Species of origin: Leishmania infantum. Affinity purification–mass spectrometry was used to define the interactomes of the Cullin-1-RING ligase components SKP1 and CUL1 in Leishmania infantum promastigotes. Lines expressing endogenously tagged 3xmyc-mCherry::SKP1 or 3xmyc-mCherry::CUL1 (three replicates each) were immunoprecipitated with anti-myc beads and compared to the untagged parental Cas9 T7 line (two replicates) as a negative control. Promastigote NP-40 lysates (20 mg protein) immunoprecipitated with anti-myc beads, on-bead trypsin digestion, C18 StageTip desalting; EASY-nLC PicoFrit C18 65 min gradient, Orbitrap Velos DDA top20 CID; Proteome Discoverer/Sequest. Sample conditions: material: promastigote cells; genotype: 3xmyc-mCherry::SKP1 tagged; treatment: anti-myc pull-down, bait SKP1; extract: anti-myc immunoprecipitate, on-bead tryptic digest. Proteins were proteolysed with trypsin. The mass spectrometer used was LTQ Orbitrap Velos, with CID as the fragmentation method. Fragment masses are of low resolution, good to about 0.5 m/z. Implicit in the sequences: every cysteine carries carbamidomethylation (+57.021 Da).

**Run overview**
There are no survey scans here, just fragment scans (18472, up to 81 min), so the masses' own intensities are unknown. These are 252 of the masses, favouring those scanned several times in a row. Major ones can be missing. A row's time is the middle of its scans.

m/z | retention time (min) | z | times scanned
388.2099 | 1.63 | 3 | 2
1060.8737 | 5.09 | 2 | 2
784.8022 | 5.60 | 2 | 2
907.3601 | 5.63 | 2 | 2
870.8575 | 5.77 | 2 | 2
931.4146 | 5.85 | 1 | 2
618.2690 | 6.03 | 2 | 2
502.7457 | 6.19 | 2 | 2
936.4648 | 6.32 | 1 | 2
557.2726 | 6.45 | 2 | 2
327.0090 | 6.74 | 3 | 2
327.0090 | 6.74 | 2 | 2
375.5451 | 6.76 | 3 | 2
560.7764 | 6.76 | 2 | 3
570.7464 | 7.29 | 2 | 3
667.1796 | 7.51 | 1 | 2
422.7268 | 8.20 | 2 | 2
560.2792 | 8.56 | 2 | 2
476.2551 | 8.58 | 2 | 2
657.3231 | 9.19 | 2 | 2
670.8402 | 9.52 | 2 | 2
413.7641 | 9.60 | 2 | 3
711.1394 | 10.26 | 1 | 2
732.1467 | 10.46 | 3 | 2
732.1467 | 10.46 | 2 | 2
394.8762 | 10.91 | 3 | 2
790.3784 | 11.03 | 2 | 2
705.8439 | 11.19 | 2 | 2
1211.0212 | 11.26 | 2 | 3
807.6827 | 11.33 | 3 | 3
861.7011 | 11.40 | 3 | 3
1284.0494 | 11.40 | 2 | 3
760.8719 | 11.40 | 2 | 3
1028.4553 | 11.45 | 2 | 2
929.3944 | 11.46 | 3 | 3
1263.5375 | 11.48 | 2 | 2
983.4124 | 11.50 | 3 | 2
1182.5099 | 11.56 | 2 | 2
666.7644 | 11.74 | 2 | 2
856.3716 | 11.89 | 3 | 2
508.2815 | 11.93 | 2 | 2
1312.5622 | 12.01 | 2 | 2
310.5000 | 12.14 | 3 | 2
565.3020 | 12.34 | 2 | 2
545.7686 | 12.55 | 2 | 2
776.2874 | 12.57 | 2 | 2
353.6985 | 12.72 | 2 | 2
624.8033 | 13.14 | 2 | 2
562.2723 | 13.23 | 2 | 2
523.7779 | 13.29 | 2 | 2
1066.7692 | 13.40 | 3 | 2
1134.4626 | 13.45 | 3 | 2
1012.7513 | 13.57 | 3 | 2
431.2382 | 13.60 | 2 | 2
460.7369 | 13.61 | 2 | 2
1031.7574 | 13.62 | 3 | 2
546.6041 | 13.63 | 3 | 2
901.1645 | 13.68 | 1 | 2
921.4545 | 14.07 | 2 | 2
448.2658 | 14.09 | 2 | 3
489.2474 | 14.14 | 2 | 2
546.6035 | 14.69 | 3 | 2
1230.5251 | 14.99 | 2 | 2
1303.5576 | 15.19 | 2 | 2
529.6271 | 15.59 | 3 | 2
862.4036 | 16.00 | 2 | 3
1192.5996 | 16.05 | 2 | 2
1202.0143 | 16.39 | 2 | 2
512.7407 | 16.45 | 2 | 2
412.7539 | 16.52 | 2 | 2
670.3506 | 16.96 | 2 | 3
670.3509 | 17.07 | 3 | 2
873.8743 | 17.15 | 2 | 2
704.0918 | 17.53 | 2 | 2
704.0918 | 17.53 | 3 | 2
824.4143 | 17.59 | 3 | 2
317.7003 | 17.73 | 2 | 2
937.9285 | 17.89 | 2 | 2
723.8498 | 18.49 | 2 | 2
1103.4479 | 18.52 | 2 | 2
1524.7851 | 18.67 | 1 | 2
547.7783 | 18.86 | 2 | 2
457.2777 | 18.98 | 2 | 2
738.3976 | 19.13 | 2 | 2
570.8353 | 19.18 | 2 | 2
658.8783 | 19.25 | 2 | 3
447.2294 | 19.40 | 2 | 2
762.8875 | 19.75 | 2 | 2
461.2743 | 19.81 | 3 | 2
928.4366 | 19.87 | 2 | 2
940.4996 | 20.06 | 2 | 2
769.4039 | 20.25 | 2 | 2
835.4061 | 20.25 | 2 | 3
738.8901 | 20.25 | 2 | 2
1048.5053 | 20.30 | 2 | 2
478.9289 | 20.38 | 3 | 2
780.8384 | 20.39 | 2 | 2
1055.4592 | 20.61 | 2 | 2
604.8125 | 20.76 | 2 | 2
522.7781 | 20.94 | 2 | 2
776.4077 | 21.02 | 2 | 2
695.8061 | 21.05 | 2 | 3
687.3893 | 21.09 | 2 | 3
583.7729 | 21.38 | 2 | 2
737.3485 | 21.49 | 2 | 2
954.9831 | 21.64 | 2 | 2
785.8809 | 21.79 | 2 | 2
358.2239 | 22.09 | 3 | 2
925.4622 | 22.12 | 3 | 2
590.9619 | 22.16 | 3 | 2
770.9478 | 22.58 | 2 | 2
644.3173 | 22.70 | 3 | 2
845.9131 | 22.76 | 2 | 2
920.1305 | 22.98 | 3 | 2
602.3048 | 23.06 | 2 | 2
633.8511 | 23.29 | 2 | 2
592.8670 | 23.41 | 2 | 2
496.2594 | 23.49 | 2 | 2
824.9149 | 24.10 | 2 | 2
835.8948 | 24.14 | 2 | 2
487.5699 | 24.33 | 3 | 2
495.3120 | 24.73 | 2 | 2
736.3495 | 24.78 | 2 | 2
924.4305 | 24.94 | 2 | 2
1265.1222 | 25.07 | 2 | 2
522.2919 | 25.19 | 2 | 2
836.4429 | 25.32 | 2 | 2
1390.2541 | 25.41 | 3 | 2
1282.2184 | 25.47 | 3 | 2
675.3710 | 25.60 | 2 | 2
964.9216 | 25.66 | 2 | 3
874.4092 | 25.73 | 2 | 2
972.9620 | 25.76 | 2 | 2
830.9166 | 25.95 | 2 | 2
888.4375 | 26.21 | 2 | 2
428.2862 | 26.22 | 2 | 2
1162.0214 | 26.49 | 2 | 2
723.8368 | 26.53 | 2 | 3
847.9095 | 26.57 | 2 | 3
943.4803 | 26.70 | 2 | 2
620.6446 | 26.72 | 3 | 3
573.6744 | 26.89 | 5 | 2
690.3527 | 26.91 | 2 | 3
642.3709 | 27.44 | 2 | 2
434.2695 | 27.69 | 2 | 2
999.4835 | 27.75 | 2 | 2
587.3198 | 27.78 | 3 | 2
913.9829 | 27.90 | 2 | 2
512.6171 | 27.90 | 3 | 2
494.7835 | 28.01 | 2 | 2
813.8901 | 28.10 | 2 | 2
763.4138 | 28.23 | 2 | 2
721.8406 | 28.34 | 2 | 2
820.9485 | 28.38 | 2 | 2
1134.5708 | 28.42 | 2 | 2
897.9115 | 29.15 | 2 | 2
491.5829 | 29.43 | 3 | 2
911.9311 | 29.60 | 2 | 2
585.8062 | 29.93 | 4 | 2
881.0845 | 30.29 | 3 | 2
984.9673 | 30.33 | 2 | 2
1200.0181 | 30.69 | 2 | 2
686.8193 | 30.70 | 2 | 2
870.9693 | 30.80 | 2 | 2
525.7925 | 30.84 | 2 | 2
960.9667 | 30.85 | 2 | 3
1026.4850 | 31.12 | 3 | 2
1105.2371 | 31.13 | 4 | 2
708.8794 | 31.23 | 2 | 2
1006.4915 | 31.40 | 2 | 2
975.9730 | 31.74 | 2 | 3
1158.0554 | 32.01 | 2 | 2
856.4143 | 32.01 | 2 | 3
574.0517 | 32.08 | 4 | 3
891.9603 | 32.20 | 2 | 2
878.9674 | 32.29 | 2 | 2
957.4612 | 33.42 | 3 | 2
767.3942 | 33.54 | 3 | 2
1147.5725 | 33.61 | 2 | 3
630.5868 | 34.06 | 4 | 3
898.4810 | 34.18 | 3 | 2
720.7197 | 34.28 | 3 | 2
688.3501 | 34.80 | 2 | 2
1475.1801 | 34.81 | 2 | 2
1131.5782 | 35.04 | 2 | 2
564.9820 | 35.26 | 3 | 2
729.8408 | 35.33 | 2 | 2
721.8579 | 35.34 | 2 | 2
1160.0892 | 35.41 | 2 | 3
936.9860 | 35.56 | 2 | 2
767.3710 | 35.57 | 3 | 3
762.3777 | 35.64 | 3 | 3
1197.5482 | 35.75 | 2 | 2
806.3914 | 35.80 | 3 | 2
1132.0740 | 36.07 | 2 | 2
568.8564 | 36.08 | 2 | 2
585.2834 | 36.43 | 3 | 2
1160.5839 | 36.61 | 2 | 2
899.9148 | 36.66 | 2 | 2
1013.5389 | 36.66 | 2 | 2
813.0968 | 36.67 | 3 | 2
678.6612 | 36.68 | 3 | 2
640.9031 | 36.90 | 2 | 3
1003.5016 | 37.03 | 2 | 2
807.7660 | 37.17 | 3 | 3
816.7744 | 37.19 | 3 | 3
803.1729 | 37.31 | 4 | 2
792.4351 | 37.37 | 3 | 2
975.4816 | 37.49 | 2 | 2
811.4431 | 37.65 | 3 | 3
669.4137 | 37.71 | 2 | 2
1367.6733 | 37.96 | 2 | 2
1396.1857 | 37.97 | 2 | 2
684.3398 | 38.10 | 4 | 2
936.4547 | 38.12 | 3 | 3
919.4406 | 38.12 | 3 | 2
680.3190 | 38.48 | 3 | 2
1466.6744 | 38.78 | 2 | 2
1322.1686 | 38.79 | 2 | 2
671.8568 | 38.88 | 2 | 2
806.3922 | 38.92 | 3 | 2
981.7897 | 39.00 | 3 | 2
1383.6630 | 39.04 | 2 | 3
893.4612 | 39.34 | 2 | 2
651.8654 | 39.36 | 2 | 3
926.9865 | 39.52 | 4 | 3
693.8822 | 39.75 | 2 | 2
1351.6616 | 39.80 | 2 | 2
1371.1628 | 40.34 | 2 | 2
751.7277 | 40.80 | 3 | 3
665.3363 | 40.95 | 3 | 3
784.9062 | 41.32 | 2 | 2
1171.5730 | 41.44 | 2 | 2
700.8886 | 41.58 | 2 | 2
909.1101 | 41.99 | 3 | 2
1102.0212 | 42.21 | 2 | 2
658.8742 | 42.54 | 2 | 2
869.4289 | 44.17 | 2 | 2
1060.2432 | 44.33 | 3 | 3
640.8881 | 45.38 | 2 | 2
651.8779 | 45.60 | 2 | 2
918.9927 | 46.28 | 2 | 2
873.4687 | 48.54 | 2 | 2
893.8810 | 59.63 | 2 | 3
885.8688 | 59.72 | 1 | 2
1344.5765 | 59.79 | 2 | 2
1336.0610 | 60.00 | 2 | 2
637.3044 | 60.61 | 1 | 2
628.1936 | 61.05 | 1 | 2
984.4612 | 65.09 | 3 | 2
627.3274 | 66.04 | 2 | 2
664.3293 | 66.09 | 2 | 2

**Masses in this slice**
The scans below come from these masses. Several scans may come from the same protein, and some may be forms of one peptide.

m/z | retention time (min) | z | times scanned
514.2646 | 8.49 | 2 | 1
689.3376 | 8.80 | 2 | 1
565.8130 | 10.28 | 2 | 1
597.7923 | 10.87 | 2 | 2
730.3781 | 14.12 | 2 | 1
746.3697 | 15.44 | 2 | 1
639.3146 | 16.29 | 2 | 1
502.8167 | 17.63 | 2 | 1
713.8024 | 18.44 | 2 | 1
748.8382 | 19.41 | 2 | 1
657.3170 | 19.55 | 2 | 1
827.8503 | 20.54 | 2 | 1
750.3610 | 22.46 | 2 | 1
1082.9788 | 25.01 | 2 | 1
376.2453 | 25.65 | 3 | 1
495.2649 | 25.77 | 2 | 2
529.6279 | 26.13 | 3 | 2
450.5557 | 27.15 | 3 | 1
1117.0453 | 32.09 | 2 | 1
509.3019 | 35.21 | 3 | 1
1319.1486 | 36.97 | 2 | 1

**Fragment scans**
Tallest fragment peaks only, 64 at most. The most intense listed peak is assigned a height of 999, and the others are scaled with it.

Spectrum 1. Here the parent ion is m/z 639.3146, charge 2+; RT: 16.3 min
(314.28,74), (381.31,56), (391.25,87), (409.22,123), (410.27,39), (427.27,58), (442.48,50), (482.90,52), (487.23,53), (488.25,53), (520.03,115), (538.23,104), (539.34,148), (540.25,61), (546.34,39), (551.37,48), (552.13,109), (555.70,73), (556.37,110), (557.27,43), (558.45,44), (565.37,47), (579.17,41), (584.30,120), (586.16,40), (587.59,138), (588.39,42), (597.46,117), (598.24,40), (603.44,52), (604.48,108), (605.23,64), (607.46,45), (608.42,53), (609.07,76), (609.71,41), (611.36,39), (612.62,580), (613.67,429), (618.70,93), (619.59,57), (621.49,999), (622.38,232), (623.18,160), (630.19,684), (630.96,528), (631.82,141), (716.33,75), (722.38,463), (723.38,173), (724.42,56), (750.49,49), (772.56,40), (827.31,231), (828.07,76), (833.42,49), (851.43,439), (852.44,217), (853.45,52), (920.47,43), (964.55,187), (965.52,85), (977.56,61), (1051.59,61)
Labelled peaks: 621.49 is y5+, 630.19 is parent-H2O++, 722.38 is y6+, 851.43 is y7+, 622.38 is y5+ iso1, 852.44 is y7+ iso1, 964.55 is y8+, 723.38 is y6+ iso1, 539.34 is y9++ or b5-NH3+, 409.22 is b4-H2O+, 556.37 is b5+, 391.25 is y3+, 965.52 is y8+ iso1, 314.28 is b3+, 427.27 is b4+, 482.90 is y8++, 833.42 is y7-H2O+, 557.27 is b5+ iso1
Candidate: EALLETTETDR (almost certain, 99%)
Source protein: Hypothetical_protein_-_conserved (LINF_330033600, A0A6L0XN98)

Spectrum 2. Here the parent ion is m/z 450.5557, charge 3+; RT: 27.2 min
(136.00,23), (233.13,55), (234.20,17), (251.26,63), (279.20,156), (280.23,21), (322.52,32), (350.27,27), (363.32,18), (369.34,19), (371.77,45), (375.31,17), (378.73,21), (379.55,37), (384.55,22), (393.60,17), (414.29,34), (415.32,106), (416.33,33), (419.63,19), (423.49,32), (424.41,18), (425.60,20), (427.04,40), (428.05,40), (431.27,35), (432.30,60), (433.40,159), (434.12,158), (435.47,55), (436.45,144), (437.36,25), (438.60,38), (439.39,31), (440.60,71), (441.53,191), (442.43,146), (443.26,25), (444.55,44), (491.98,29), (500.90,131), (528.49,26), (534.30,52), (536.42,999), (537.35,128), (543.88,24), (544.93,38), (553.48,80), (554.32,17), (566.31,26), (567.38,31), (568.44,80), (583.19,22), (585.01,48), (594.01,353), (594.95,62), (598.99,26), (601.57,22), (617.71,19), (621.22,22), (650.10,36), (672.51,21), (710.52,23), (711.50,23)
Labelled peaks: 536.42 is y9++, 594.01 is y10++, 279.20 is b2+, 436.45 is y7++, 500.90 is y8++, 371.77 is y6++, 350.27 is b3+
Candidate: YDAEEVAHFLR (almost certain, 99%)
Source protein: Hypothetical_protein (LINF_330005100, A0A6L0XNU8)

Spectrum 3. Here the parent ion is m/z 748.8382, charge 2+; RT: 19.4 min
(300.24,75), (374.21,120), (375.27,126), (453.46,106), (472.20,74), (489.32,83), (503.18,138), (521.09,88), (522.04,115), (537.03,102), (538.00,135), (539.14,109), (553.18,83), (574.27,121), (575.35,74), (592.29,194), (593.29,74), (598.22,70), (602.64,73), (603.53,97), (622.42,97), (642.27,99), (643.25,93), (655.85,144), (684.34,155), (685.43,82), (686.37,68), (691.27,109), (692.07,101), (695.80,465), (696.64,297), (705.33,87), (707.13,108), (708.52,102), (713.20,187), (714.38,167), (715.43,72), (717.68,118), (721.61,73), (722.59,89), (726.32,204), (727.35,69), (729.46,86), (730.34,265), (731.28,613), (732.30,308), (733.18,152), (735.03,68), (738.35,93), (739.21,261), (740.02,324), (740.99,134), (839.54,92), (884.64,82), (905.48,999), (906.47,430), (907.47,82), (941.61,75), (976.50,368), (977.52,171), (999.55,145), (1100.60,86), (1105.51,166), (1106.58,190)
Labelled peaks: 905.48 is y8+, 906.47 is y8+ iso1, 976.50 is y9+, 740.02 is parent-H2O++, 592.29 is b5+, 977.52 is y9+ iso1, 1105.51 is y10+, 684.34 is y12++, 503.18 is b4-H2O+, 574.27 is b5-H2O+, 374.21 is b3-H2O+, 453.46 is y8++, 622.42 is y5+, 521.09 is b4+, 593.29 is b5+ iso1
Candidate: EYVEAPGEFDGQR (almost certain, 99%)
Source protein: Flagellar_radial_spoke_protein-like_-_putative (LINF_290011600, A0A6L0XJE2)

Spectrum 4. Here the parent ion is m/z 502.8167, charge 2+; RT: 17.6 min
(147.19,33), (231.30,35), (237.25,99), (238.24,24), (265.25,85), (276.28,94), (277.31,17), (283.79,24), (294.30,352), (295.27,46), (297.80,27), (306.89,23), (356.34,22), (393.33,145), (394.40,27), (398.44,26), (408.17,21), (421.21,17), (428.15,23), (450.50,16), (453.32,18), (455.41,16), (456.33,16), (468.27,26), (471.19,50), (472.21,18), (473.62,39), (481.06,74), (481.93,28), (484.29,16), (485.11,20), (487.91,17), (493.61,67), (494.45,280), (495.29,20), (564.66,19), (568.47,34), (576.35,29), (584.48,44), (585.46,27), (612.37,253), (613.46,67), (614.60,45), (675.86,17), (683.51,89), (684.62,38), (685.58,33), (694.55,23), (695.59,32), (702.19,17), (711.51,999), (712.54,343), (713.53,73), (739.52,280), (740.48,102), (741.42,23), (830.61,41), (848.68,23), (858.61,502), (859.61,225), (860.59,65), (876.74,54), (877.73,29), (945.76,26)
Labelled peaks: 711.51 is b6+, 858.61 is b7+, 294.30 is y2+, 712.54 is b6+ iso1, 612.37 is b5+, 859.61 is b7+ iso1, 393.33 is y3+, 276.28 is y2-H2O+, 683.51 is a6+, 613.46 is b5+ iso1, 584.48 is a5+, 147.19 is y1+, 394.40 is y3+ iso1, 398.44 is b3+, 848.68 is y7+, 694.55 is b6-NH3+
Candidate: RLQTIVFK (highly likely, 95%)
Source protein: Small ribosomal subunit protein uS4 (LINF_070012400, A0A6L0XRV2)

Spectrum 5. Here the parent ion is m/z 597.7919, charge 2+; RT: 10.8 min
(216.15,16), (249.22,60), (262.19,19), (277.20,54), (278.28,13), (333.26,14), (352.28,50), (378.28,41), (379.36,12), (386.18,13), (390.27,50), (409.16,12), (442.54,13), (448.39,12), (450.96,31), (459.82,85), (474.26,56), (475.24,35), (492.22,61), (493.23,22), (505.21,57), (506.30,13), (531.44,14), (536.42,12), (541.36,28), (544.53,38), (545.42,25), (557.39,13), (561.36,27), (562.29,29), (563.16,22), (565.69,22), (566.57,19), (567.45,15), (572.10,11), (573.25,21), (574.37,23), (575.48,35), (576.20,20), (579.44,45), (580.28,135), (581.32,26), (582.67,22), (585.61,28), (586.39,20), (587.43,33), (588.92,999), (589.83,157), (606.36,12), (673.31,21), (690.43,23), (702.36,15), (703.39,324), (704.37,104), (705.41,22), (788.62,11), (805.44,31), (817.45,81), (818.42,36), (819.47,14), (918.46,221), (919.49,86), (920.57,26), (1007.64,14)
Labelled peaks: 588.92 is parent-H2O++, 703.39 is y7+, 918.46 is y9+, 704.37 is y7+ iso1, 919.49 is y9+ iso1, 459.82 is y9++, 817.45 is y8+, 492.22 is b4+, 249.22 is a2+, 505.21 is y5+, 474.26 is b4-H2O+, 277.20 is b2+, 390.27 is y4+, 352.28 is y7++, 378.28 is b3+, 818.42 is y8+ iso1, 805.44 is b7+, 541.36 is y10++, 561.36 is a5+, 690.43 is b6+, 493.23 is b4+ iso1, 673.31 is b6-NH3+, 262.19 is y2+, 333.26 is y3+, 506.30 is y5+ iso1, 379.36 is b3+ iso1
Candidate: LYTNPTN[Deamidated]GASR (almost certain, 99%)
Source protein: Hypothetical_protein_-_conserved (LINF_250026200, A0A6L0XFI3)

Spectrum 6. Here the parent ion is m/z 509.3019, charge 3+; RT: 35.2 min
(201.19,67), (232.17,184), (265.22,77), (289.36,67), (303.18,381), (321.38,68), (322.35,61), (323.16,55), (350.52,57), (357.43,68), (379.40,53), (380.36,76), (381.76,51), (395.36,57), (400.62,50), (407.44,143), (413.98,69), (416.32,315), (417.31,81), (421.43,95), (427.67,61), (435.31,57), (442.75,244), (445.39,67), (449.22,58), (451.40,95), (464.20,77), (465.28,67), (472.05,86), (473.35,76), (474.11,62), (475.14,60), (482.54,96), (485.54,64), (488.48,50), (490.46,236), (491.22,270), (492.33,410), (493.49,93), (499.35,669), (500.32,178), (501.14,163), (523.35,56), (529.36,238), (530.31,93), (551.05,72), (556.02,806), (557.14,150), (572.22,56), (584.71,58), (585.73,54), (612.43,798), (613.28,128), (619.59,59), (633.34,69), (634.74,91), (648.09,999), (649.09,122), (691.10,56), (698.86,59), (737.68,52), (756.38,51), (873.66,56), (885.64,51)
Labelled peaks: 648.09 is b13++, 556.02 is b11++, 612.43 is b12++, 499.35 is b10++, 303.18 is y3+, 416.32 is y4+, 442.75 is b9++, 529.36 is y5+, 490.46 is b10-H2O++, 232.17 is y2+, 407.44 is b8++, 530.31 is y5+ iso1, 417.31 is y4+ iso1, 413.98 is y8++, 357.43 is y7++
Candidate: KSCAPGVIAIILAGR (almost certain, 99%)
Source protein: 60S ribosomal protein L6 (LINF_150018200, A0A6L0WWK5)

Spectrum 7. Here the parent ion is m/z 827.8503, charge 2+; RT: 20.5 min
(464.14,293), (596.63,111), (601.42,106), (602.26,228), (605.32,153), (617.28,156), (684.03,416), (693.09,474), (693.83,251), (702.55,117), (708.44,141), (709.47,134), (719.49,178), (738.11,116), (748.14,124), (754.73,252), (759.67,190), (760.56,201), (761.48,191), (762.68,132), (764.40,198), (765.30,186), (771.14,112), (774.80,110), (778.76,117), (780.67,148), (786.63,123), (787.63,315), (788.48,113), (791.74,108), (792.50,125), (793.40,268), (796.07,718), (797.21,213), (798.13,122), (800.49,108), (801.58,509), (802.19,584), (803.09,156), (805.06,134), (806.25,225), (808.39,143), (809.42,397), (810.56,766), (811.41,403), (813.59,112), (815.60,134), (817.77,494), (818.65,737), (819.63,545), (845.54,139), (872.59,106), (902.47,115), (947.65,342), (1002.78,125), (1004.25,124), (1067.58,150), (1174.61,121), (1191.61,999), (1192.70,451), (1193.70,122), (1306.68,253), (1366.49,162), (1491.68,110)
Labelled peaks: 1191.61 is y10+, 818.65 is parent-H2O++, 1192.70 is y10+ iso1, 947.65 is y8+, 464.14 is b4+, 1306.68 is y11+, 719.49 is y6+, 605.32 is y5+, 708.44 is b6+, 1174.61 is y10-NH3+, 596.63 is y10++, 1491.68 is b13-NH3+
Candidate: M[Oxidation]SNDPFNNNGNWTK (highly likely, 90%)
Source protein: 60S_ribosomal_protein_L28_-_putative (LINF_110017300, A0A6L0WUE6)

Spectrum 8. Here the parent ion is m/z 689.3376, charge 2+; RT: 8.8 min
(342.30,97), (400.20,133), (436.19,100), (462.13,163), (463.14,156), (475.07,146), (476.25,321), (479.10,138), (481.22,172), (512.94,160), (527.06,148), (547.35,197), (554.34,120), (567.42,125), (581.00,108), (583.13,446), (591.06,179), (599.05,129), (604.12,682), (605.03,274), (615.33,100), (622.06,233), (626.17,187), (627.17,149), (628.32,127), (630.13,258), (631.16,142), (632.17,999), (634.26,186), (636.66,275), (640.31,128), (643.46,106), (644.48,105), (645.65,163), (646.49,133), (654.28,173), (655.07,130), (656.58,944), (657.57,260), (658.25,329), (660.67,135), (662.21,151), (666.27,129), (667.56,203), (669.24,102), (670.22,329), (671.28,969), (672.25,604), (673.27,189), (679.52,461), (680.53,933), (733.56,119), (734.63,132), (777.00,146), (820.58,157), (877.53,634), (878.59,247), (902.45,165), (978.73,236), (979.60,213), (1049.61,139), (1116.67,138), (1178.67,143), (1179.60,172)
Labelled peaks: 680.53 is parent-H2O++, 877.53 is y9+, 476.25 is y4+, 878.59 is y9+ iso1, 978.73 is y10+, 547.35 is y5+, 902.45 is b10+, 820.58 is y8+, 1178.67 is y12+, 1049.61 is y11+, 1116.67 is b12+, 400.20 is b4+, 733.56 is y7+
Candidate: AQEATGSDAATISR (almost certain, 98%)
Source protein: Hypothetical_protein_-_conserved (LINF_330037300, A0A6L0XN55)

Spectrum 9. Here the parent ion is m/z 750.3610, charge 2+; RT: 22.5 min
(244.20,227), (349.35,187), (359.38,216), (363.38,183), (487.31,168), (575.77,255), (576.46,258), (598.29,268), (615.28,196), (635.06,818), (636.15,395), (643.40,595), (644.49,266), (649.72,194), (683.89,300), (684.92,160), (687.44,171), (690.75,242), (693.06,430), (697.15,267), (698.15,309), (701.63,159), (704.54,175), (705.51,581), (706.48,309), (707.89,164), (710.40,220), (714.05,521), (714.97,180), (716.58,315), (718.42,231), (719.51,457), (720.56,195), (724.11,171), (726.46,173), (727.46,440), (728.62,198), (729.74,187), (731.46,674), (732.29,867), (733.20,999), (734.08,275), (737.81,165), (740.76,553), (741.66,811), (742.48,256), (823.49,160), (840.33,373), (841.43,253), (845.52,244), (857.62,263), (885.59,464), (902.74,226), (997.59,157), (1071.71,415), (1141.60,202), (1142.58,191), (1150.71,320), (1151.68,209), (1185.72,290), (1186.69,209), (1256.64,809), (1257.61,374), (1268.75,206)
Labelled peaks: 741.66 is parent-H2O++, 1256.64 is y11+ or b11+, 643.40 is y6+, 885.59 is y8+, 1071.71 is y9+, 1185.72 is y10+, 598.29 is b5-NH3+, 644.49 is y6+ iso1, 244.20 is b2+ or y2+, 359.38 is y3+, 1186.69 is y10+ iso1, 1141.60 is b10+, 615.28 is b5+, 726.46 is b6-H2O+, 487.31 is y4+
Candidate: NEANWELGVQDPK (almost certain, 99%)
Source protein: Nucleolar protein 56 (LINF_100007300, A0A6L0WJI7)

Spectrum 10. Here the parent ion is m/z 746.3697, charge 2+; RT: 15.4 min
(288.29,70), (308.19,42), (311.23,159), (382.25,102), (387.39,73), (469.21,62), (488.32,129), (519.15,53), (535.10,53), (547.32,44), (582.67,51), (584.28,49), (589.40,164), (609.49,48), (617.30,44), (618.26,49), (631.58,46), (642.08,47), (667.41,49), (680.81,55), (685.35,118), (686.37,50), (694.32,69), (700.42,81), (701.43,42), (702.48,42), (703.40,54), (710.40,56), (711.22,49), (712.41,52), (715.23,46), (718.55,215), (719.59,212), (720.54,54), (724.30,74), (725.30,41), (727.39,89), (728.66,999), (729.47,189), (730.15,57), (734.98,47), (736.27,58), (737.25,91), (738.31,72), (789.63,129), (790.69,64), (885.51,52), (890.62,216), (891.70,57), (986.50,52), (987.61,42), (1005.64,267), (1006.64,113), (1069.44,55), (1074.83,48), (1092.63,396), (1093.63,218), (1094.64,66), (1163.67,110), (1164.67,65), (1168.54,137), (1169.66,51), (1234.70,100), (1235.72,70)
Labelled peaks: 1092.63 is y10+, 1005.64 is y9+, 1093.63 is y10+ iso1, 890.62 is y8+, 718.55 is y6+, 589.40 is y5+, 311.23 is b3-H2O+, 789.63 is y7+, 488.32 is y4+, 685.35 is b7-H2O+, 1006.64 is y9+ iso1, 1163.67 is y11+, 382.25 is b4-H2O+, 1234.70 is y12+, 737.25 is parent-H2O++, 700.42 is y6-H2O+, 387.39 is y3+, 1235.72 is y12+ iso1, 288.29 is y2+, 1164.67 is y11+ iso1, 790.69 is y7+ iso1, 469.21 is b5-H2O+, 891.70 is y8+ iso1, 703.40 is b7+, 986.50 is b10-H2O+, 885.51 is b9-H2O+, 584.28 is b6-H2O+
Candidate: EQAASDTAETTVLR (almost certain, 99%)
Source protein: TerD_domain_containing_protein_-_putative (LINF_310034000, A0A6L0XL16)

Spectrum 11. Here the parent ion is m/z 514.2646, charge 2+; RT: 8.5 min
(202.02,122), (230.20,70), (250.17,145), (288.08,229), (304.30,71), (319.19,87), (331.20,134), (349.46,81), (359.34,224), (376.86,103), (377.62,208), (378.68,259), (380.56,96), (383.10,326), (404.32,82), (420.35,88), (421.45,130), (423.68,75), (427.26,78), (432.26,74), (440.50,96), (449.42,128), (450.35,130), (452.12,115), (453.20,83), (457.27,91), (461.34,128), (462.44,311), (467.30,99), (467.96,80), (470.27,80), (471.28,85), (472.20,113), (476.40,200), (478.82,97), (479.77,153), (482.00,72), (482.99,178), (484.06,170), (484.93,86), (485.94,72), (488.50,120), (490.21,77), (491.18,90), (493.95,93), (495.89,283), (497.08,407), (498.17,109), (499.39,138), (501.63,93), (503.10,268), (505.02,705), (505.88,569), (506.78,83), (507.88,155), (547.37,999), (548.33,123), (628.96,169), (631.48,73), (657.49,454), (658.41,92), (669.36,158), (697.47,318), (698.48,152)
Labelled peaks: 505.02 is parent-H2O++, 697.47 is y7+, 359.34 is y3+, 669.36 is b7+, 698.48 is y7+ iso1, 331.20 is b3+, 349.46 is y7++
Candidate: NSEPAGISPR (highly likely, 95%)
Source protein: Flagellum_targeting_protein_kharon1_-_putative (LINF_360068400, A0A6L0XT61)

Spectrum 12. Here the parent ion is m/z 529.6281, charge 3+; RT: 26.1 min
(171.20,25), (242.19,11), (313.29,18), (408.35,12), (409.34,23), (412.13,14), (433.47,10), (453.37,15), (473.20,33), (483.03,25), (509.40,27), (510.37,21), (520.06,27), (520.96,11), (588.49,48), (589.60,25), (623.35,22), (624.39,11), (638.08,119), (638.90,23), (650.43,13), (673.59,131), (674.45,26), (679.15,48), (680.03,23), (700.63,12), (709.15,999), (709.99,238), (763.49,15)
Labelled peaks: 709.15 is y13++, 673.59 is y12++, 638.08 is y11++, 588.49 is y10++, 171.20 is b2+, 483.03 is b10++, 409.34 is y3+, 623.35 is y5+, 313.29 is b4+, 242.19 is b3+, 624.39 is y5+ iso1
Candidate: AVAAVRPDLADVSFR (almost certain, 99%)
Source protein: 60S_ribosomal_protein_L28_-_putative (LINF_110017300, A0A6L0WUE6)

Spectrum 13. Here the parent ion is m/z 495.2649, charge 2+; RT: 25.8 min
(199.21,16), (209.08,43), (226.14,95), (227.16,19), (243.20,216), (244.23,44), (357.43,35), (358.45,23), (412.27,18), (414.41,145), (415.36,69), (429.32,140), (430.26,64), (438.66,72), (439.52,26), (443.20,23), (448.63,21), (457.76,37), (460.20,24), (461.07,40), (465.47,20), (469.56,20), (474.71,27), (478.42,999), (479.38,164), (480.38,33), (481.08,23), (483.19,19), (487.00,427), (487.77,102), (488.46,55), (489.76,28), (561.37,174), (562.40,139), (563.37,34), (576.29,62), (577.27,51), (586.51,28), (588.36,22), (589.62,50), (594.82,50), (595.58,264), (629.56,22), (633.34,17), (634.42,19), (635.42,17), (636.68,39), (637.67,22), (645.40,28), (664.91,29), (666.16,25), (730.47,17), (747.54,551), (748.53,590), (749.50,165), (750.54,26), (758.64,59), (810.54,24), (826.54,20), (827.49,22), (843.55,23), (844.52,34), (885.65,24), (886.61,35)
Labelled peaks: 747.54 is y6+, 243.20 is b2+, 561.37 is y5+, 414.41 is y4+, 429.32 is b3+, 226.14 is b2-NH3+, 576.29 is b4+, 357.43 is y3+, 843.55 is b7+, 412.27 is b3-NH3+, 633.34 is b5+
Candidate: NQWFGPLK (almost certain, 99%)
Source protein: Ribosomal_protein_L3_-_putative (LINF_320038800, A0A6L0XSA3)

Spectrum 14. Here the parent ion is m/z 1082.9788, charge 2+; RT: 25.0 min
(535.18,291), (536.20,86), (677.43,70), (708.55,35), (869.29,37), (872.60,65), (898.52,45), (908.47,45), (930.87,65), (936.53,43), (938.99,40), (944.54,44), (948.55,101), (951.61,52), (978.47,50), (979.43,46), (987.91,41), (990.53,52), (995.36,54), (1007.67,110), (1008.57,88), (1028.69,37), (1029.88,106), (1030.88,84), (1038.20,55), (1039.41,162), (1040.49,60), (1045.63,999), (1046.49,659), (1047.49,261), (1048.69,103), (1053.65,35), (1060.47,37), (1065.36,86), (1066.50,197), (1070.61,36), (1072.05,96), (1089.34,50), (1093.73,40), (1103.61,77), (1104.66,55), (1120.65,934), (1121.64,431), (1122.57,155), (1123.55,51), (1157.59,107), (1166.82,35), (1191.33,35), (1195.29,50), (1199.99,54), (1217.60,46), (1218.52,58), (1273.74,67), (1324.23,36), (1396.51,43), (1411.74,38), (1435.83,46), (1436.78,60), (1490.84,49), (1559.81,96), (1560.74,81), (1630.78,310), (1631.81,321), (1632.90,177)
Labelled peaks: 1045.63 is y11+, 1120.65 is b9+, 1046.49 is y11+ iso1, 1121.64 is b9+ iso1, 1631.81 is b15+ iso1, 1630.78 is b15+, 535.18 is y5+, 1007.67 is b8+, 948.55 is y10+, 1559.81 is b14+, 1008.57 is b8+ iso1, 536.20 is y5+ iso1, 1560.74 is b14+ iso1, 1103.61 is b9-NH3+, 677.43 is y7+, 1104.66 is b9-NH3+ iso1, 990.53 is b8-NH3+, 1217.60 is b10+, 1435.83 is y14+
Candidate: GHCFVEYNLPPSSAAPCTSA (almost certain, 99%)
Source protein: Hypothetical_protein_-_conserved (LINF_250026200, A0A6L0XFI3)

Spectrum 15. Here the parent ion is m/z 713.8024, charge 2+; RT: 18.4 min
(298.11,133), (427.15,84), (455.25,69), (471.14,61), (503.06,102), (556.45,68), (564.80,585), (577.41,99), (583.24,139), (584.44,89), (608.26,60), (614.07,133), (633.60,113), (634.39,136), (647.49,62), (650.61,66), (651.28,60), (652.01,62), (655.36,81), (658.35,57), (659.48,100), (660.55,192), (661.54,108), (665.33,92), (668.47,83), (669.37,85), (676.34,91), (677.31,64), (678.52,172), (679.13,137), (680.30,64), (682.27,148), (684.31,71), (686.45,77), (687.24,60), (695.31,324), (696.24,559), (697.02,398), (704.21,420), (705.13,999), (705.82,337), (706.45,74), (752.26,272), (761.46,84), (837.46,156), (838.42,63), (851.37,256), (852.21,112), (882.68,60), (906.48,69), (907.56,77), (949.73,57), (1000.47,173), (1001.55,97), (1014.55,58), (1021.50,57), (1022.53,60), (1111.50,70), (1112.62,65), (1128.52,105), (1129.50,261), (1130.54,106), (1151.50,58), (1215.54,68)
Labelled peaks: 705.13 is parent-H2O++, 1129.50 is y9+, 1000.47 is y8+, 837.46 is y7+, 298.11 is b2+, 1130.54 is y9+ iso1, 1001.55 is y8+ iso1, 427.15 is b3+, 1111.50 is y9-H2O+, 838.42 is y7+ iso1, 1022.53 is b8+, 1151.50 is b9+
Candidate: CHEYGFLDEEK (almost certain, 99%)
Source protein: Small ribosomal subunit protein uS4 (LINF_070012400, A0A6L0XRV2)

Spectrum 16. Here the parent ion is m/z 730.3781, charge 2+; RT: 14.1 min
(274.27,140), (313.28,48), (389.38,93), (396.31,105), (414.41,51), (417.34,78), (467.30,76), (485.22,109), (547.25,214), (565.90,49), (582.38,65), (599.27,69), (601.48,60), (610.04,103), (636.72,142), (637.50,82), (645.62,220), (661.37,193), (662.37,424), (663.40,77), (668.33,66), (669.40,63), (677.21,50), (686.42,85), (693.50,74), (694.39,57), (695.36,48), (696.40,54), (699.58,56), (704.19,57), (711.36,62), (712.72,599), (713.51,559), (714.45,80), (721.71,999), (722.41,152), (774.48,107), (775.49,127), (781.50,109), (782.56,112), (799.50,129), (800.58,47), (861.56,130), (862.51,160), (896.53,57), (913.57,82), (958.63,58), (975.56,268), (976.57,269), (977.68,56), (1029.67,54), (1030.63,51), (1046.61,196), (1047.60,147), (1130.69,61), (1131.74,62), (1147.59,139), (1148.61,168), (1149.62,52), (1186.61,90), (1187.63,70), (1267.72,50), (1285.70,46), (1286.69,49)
Labelled peaks: 721.71 is parent-H2O++, 975.56 is y9+, 645.62 is y13++, 547.25 is y5+, 1046.61 is y10+, 661.37 is y6+, 1047.60 is y10+ iso1, 274.27 is y2+, 1147.59 is y11+, 861.56 is y8+, 799.50 is b9+, 782.56 is b9-NH3+, 485.22 is b6+, 781.50 is b9-H2O+, 774.48 is y7+, 396.31 is b5-H2O+, 610.04 is y12++, 389.38 is y3+, 1186.61 is b13+, 686.42 is b8+, 913.57 is b10+, 467.30 is b6-H2O+, 1187.63 is b13+ iso1, 599.27 is b7+, 668.33 is b8-H2O+, 582.38 is b7-NH3+, 1130.69 is y11-NH3+, 896.53 is b10-NH3+, 414.41 is b5+, 1267.72 is b14-H2O+, 313.28 is b4+, 800.58 is b9+ iso1, 1285.70 is b14+
Candidate: VAAATANSLNGTDVR (almost certain, 99%)
Source protein: Hypothetical_protein_-_conserved (LINF_250026200, A0A6L0XFI3)

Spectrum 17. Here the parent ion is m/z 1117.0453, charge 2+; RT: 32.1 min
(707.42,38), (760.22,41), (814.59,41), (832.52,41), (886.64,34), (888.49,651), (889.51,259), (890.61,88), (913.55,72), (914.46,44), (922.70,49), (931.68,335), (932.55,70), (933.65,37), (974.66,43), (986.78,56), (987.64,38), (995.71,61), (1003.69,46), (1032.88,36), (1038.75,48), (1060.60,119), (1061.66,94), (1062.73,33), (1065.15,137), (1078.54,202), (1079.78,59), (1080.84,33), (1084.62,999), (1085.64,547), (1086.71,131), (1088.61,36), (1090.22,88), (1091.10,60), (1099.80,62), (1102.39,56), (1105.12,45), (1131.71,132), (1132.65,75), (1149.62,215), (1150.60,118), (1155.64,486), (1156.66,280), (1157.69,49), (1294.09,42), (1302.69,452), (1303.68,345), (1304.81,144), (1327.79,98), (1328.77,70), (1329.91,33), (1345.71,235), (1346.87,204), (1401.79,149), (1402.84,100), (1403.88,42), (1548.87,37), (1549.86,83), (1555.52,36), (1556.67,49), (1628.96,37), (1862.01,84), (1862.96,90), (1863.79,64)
Labelled peaks: 1084.62 is y10+, 888.49 is y8+, 1085.64 is y10+ iso1, 1155.64 is y11+, 1302.69 is y12+, 1303.68 is y12+ iso1, 931.68 is y17++, 1156.66 is y11+ iso1, 889.51 is y8+ iso1, 1345.71 is b13+, 1149.62 is b11+, 1346.87 is b13+ iso1, 1078.54 is b10+, 1401.79 is y13+, 1131.71 is b11-H2O+, 1060.60 is b10-H2O+, 1150.60 is b11+ iso1, 1402.84 is y13+ iso1, 1327.79 is b13-H2O+, 1061.66 is b10-H2O+ iso1, 1862.96 is y17+ iso1, 1862.01 is y17+, 913.55 is b9-H2O+, 995.71 is y18++, 832.52 is b8+, 1548.87 is y14+, 1628.96 is b16+, 1088.61 is y20++
Candidate: GSVQPSEFVFAPVPGEEEATR (almost certain, 99%)
Source protein: 3-methyl-2-oxobutanoate dehydrogenase (2-methylpropanoyl-transferring) (LINF_350005600, A0A6L0XR67)

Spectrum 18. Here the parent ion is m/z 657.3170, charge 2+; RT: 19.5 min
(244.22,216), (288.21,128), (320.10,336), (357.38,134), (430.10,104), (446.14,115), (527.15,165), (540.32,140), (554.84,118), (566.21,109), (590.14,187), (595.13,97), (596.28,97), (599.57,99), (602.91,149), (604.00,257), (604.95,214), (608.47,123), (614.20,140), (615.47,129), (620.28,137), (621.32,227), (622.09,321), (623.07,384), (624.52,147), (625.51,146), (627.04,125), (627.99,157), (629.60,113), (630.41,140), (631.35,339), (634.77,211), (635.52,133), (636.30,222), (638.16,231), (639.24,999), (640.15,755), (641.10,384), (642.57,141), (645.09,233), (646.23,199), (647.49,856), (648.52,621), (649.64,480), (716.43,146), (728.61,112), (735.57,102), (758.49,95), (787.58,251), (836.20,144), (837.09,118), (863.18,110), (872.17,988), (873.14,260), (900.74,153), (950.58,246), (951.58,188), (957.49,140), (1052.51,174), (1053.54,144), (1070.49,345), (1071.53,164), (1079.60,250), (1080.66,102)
Labelled peaks: 1070.49 is b9+, 622.09 is y10++, 787.58 is y7+, 1079.60 is y9+, 950.58 is y8+, 244.22 is y2+, 951.58 is y8+ iso1, 1052.51 is b9-H2O+, 527.15 is b4+, 1071.53 is b9+ iso1, 716.43 is y6+, 1053.54 is b9-H2O+ iso1, 540.32 is y9++, 957.49 is b8+, 357.38 is y3+, 1080.66 is y9+ iso1
Candidate: AYEYAEETLPK (almost certain, 99%)
Source protein: Hypothetical_protein_-_conserved (LINF_330033600, A0A6L0XN98)

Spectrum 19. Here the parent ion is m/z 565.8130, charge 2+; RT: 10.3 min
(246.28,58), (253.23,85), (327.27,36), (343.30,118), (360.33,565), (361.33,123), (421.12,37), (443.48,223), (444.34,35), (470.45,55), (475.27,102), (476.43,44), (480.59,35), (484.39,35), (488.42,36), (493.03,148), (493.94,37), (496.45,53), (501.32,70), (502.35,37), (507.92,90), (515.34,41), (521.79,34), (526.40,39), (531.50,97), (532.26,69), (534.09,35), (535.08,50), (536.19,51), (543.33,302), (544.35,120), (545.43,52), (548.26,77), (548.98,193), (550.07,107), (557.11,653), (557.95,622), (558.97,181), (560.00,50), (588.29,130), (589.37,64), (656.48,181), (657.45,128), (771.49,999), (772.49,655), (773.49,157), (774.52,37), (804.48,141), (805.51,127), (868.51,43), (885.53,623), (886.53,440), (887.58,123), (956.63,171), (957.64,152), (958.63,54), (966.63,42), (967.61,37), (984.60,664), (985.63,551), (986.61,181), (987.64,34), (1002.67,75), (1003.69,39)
Labelled peaks: -
Candidate: unidentified

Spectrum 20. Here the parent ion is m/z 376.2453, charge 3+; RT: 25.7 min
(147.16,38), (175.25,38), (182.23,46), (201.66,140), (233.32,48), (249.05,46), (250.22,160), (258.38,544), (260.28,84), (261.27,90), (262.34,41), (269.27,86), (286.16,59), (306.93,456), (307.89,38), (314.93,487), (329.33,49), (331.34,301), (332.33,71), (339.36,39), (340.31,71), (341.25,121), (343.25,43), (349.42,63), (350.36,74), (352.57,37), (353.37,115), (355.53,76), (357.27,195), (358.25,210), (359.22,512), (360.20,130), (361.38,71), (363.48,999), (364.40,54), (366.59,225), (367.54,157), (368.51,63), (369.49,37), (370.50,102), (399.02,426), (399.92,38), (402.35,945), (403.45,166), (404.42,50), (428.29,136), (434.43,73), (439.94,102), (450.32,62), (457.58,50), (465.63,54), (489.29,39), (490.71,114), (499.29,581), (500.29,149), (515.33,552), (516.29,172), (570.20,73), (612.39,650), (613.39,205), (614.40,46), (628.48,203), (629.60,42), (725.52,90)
Labelled peaks: 363.48 is b7++, 402.35 is y4+, 612.39 is b6+, 499.29 is b5+, 515.33 is y5+, 258.38 is y5++, 314.93 is y6++, 306.93 is b6++, 399.02 is b8++, 331.34 is y3+, 613.39 is b6+ iso1, 628.48 is y6+, 357.27 is b3+, 516.29 is y5+ iso1, 403.45 is y4+ iso1, 250.22 is b5++, 500.29 is b5+ iso1, 201.66 is y4++, 428.29 is b4+, 490.71 is b10++ or y10-H2O++, 370.50 is parent-H2O+++, 725.52 is b7+, 260.28 is y2+, 350.36 is y7++, 329.33 is a3+, 629.60 is y6+ iso1, 147.16 is y1+
Candidate: KIDAALIAAIK (almost certain, 99%)
Source protein: 60S ribosomal protein L6 (LINF_150018200, A0A6L0WWK5)

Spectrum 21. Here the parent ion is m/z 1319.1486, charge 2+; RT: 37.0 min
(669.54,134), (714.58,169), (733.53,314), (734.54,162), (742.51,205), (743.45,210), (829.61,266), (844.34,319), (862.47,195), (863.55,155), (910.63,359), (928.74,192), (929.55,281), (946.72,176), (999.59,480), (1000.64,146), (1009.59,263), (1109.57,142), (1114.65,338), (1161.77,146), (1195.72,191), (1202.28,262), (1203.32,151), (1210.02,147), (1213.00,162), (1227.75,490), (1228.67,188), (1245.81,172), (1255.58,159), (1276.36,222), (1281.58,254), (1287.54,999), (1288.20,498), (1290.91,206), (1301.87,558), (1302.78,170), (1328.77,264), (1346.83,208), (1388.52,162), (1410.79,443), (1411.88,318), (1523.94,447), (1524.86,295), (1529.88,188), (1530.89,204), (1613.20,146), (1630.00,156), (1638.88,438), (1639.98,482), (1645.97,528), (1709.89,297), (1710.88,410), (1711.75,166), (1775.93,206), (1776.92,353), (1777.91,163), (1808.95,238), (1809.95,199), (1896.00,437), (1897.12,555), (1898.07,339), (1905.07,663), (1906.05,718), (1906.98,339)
Labelled peaks: 1906.05 is b17+ iso1, 1905.07 is b17+, 1897.12 is y18+ iso1, 1227.75 is b11+, 1639.98 is y15+ iso1, 999.59 is b9+, 1523.94 is y14+, 1410.79 is y13+, 1638.88 is y15+, 1896.00 is y18+, 910.63 is b8-H2O+, 1114.65 is b10+, 1411.88 is y13+ iso1, 733.53 is y7+, 1709.89 is y16+, 1524.86 is y14+ iso1, 829.61 is b7+, 1328.77 is b12+, 1009.59 is y9+, 1202.28 is y22++, 1808.95 is y17+, 1775.93 is b16+, 742.51 is b6+, 1530.89 is b14+ iso1, 1809.95 is y17+ iso1, 862.47 is y8+, 1195.72 is y11+, 1529.88 is b14+, 1228.67 is b11+ iso1, 734.54 is y7+ iso1, 1000.64 is b9+ iso1
Candidate: AYHEQLSVADITNSVFEPAGM[Oxidation]LTK (almost certain, 98%)
Source protein: Tubulin alpha chain (LINJ_13_1460, E9AGK7)

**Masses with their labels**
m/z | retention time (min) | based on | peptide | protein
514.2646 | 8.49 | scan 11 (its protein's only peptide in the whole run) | NSEPAGISPR | Flagellum_targeting_protein_kharon1_-_putative (A0A6L0XT61) (rests on one peptide)
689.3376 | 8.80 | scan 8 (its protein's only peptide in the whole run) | AQEATGSDAATISR | Hypothetical_protein_-_conserved (A0A6L0XN55) (rests on one peptide)
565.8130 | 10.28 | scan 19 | not assigned | -
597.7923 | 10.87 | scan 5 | LYTNPTN[Deamidated]GASR | Hypothetical_protein_-_conserved (A0A6L0XFI3)
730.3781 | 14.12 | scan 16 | VAAATANSLNGTDVR | Hypothetical_protein_-_conserved (A0A6L0XFI3)
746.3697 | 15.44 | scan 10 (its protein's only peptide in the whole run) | EQAASDTAETTVLR | TerD_domain_containing_protein_-_putative (A0A6L0XL16) (rests on one peptide)
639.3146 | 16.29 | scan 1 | EALLETTETDR | Hypothetical_protein_-_conserved (A0A6L0XN98)
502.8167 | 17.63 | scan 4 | RLQTIVFK | Small ribosomal subunit protein uS4 (A0A6L0XRV2)
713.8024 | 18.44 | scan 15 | CHEYGFLDEEK | Small ribosomal subunit protein uS4 (A0A6L0XRV2)
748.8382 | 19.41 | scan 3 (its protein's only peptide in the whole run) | EYVEAPGEFDGQR | Flagellar_radial_spoke_protein-like_-_putative (A0A6L0XJE2) (rests on one peptide)
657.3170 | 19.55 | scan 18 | AYEYAEETLPK | Hypothetical_protein_-_conserved (A0A6L0XN98)
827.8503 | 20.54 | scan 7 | M[Oxidation]SNDPFNNNGNWTK | 60S_ribosomal_protein_L28_-_putative (A0A6L0WUE6)
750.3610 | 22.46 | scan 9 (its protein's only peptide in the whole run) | NEANWELGVQDPK | Nucleolar protein 56 (A0A6L0WJI7) (rests on one peptide)
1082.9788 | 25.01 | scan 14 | GHCFVEYNLPPSSAAPCTSA | Hypothetical_protein_-_conserved (A0A6L0XFI3)
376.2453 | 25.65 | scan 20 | KIDAALIAAIK | 60S ribosomal protein L6 (A0A6L0WWK5)
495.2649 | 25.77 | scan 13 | NQWFGPLK | Ribosomal_protein_L3_-_putative (A0A6L0XSA3)
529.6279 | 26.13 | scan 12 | AVAAVRPDLADVSFR | 60S_ribosomal_protein_L28_-_putative (A0A6L0WUE6)
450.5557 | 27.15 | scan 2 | YDAEEVAHFLR | Hypothetical_protein (A0A6L0XNU8)
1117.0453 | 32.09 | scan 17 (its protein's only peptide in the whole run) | GSVQPSEFVFAPVPGEEEATR | 3-methyl-2-oxobutanoate dehydrogenase (2-methylpropanoyl-transferring) (A0A6L0XR67) (rests on one peptide)
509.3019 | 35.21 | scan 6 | KSCAPGVIAIILAGR | 60S ribosomal protein L6 (A0A6L0WWK5)
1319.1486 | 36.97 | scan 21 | AYHEQLSVADITNSVFEPAGM[Oxidation]LTK | Tubulin alpha chain (E9AGK7)

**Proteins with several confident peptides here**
- Scans 1 and 18: 2 peptides of Hypothetical_protein_-_conserved (LINF_330033600, A0A6L0XN98). These scans cover residues 168-178 and 356-366 of its 506 residues.
- Scans 4 and 15: 2 peptides of Small ribosomal subunit protein uS4 (LINF_070012400, A0A6L0XRV2). These scans cover residues 79-89 and 107-114 of its 190 residues.
- Scans 5, 14 and 16: 3 peptides of Hypothetical_protein_-_conserved (LINF_250026200, A0A6L0XFI3). These scans cover residues 53-98 of its 231 residues.
- Scans 6 and 20: 2 peptides of 60S ribosomal protein L6 (LINF_150018200, A0A6L0WWK5). These scans cover residues 31-45 and 156-166 of its 195 residues.
- Scans 7 and 12: 2 peptides of 60S_ribosomal_protein_L28_-_putative (LINF_110017300, A0A6L0WUE6). These scans cover residues 27-40 and 95-109 of its 147 residues.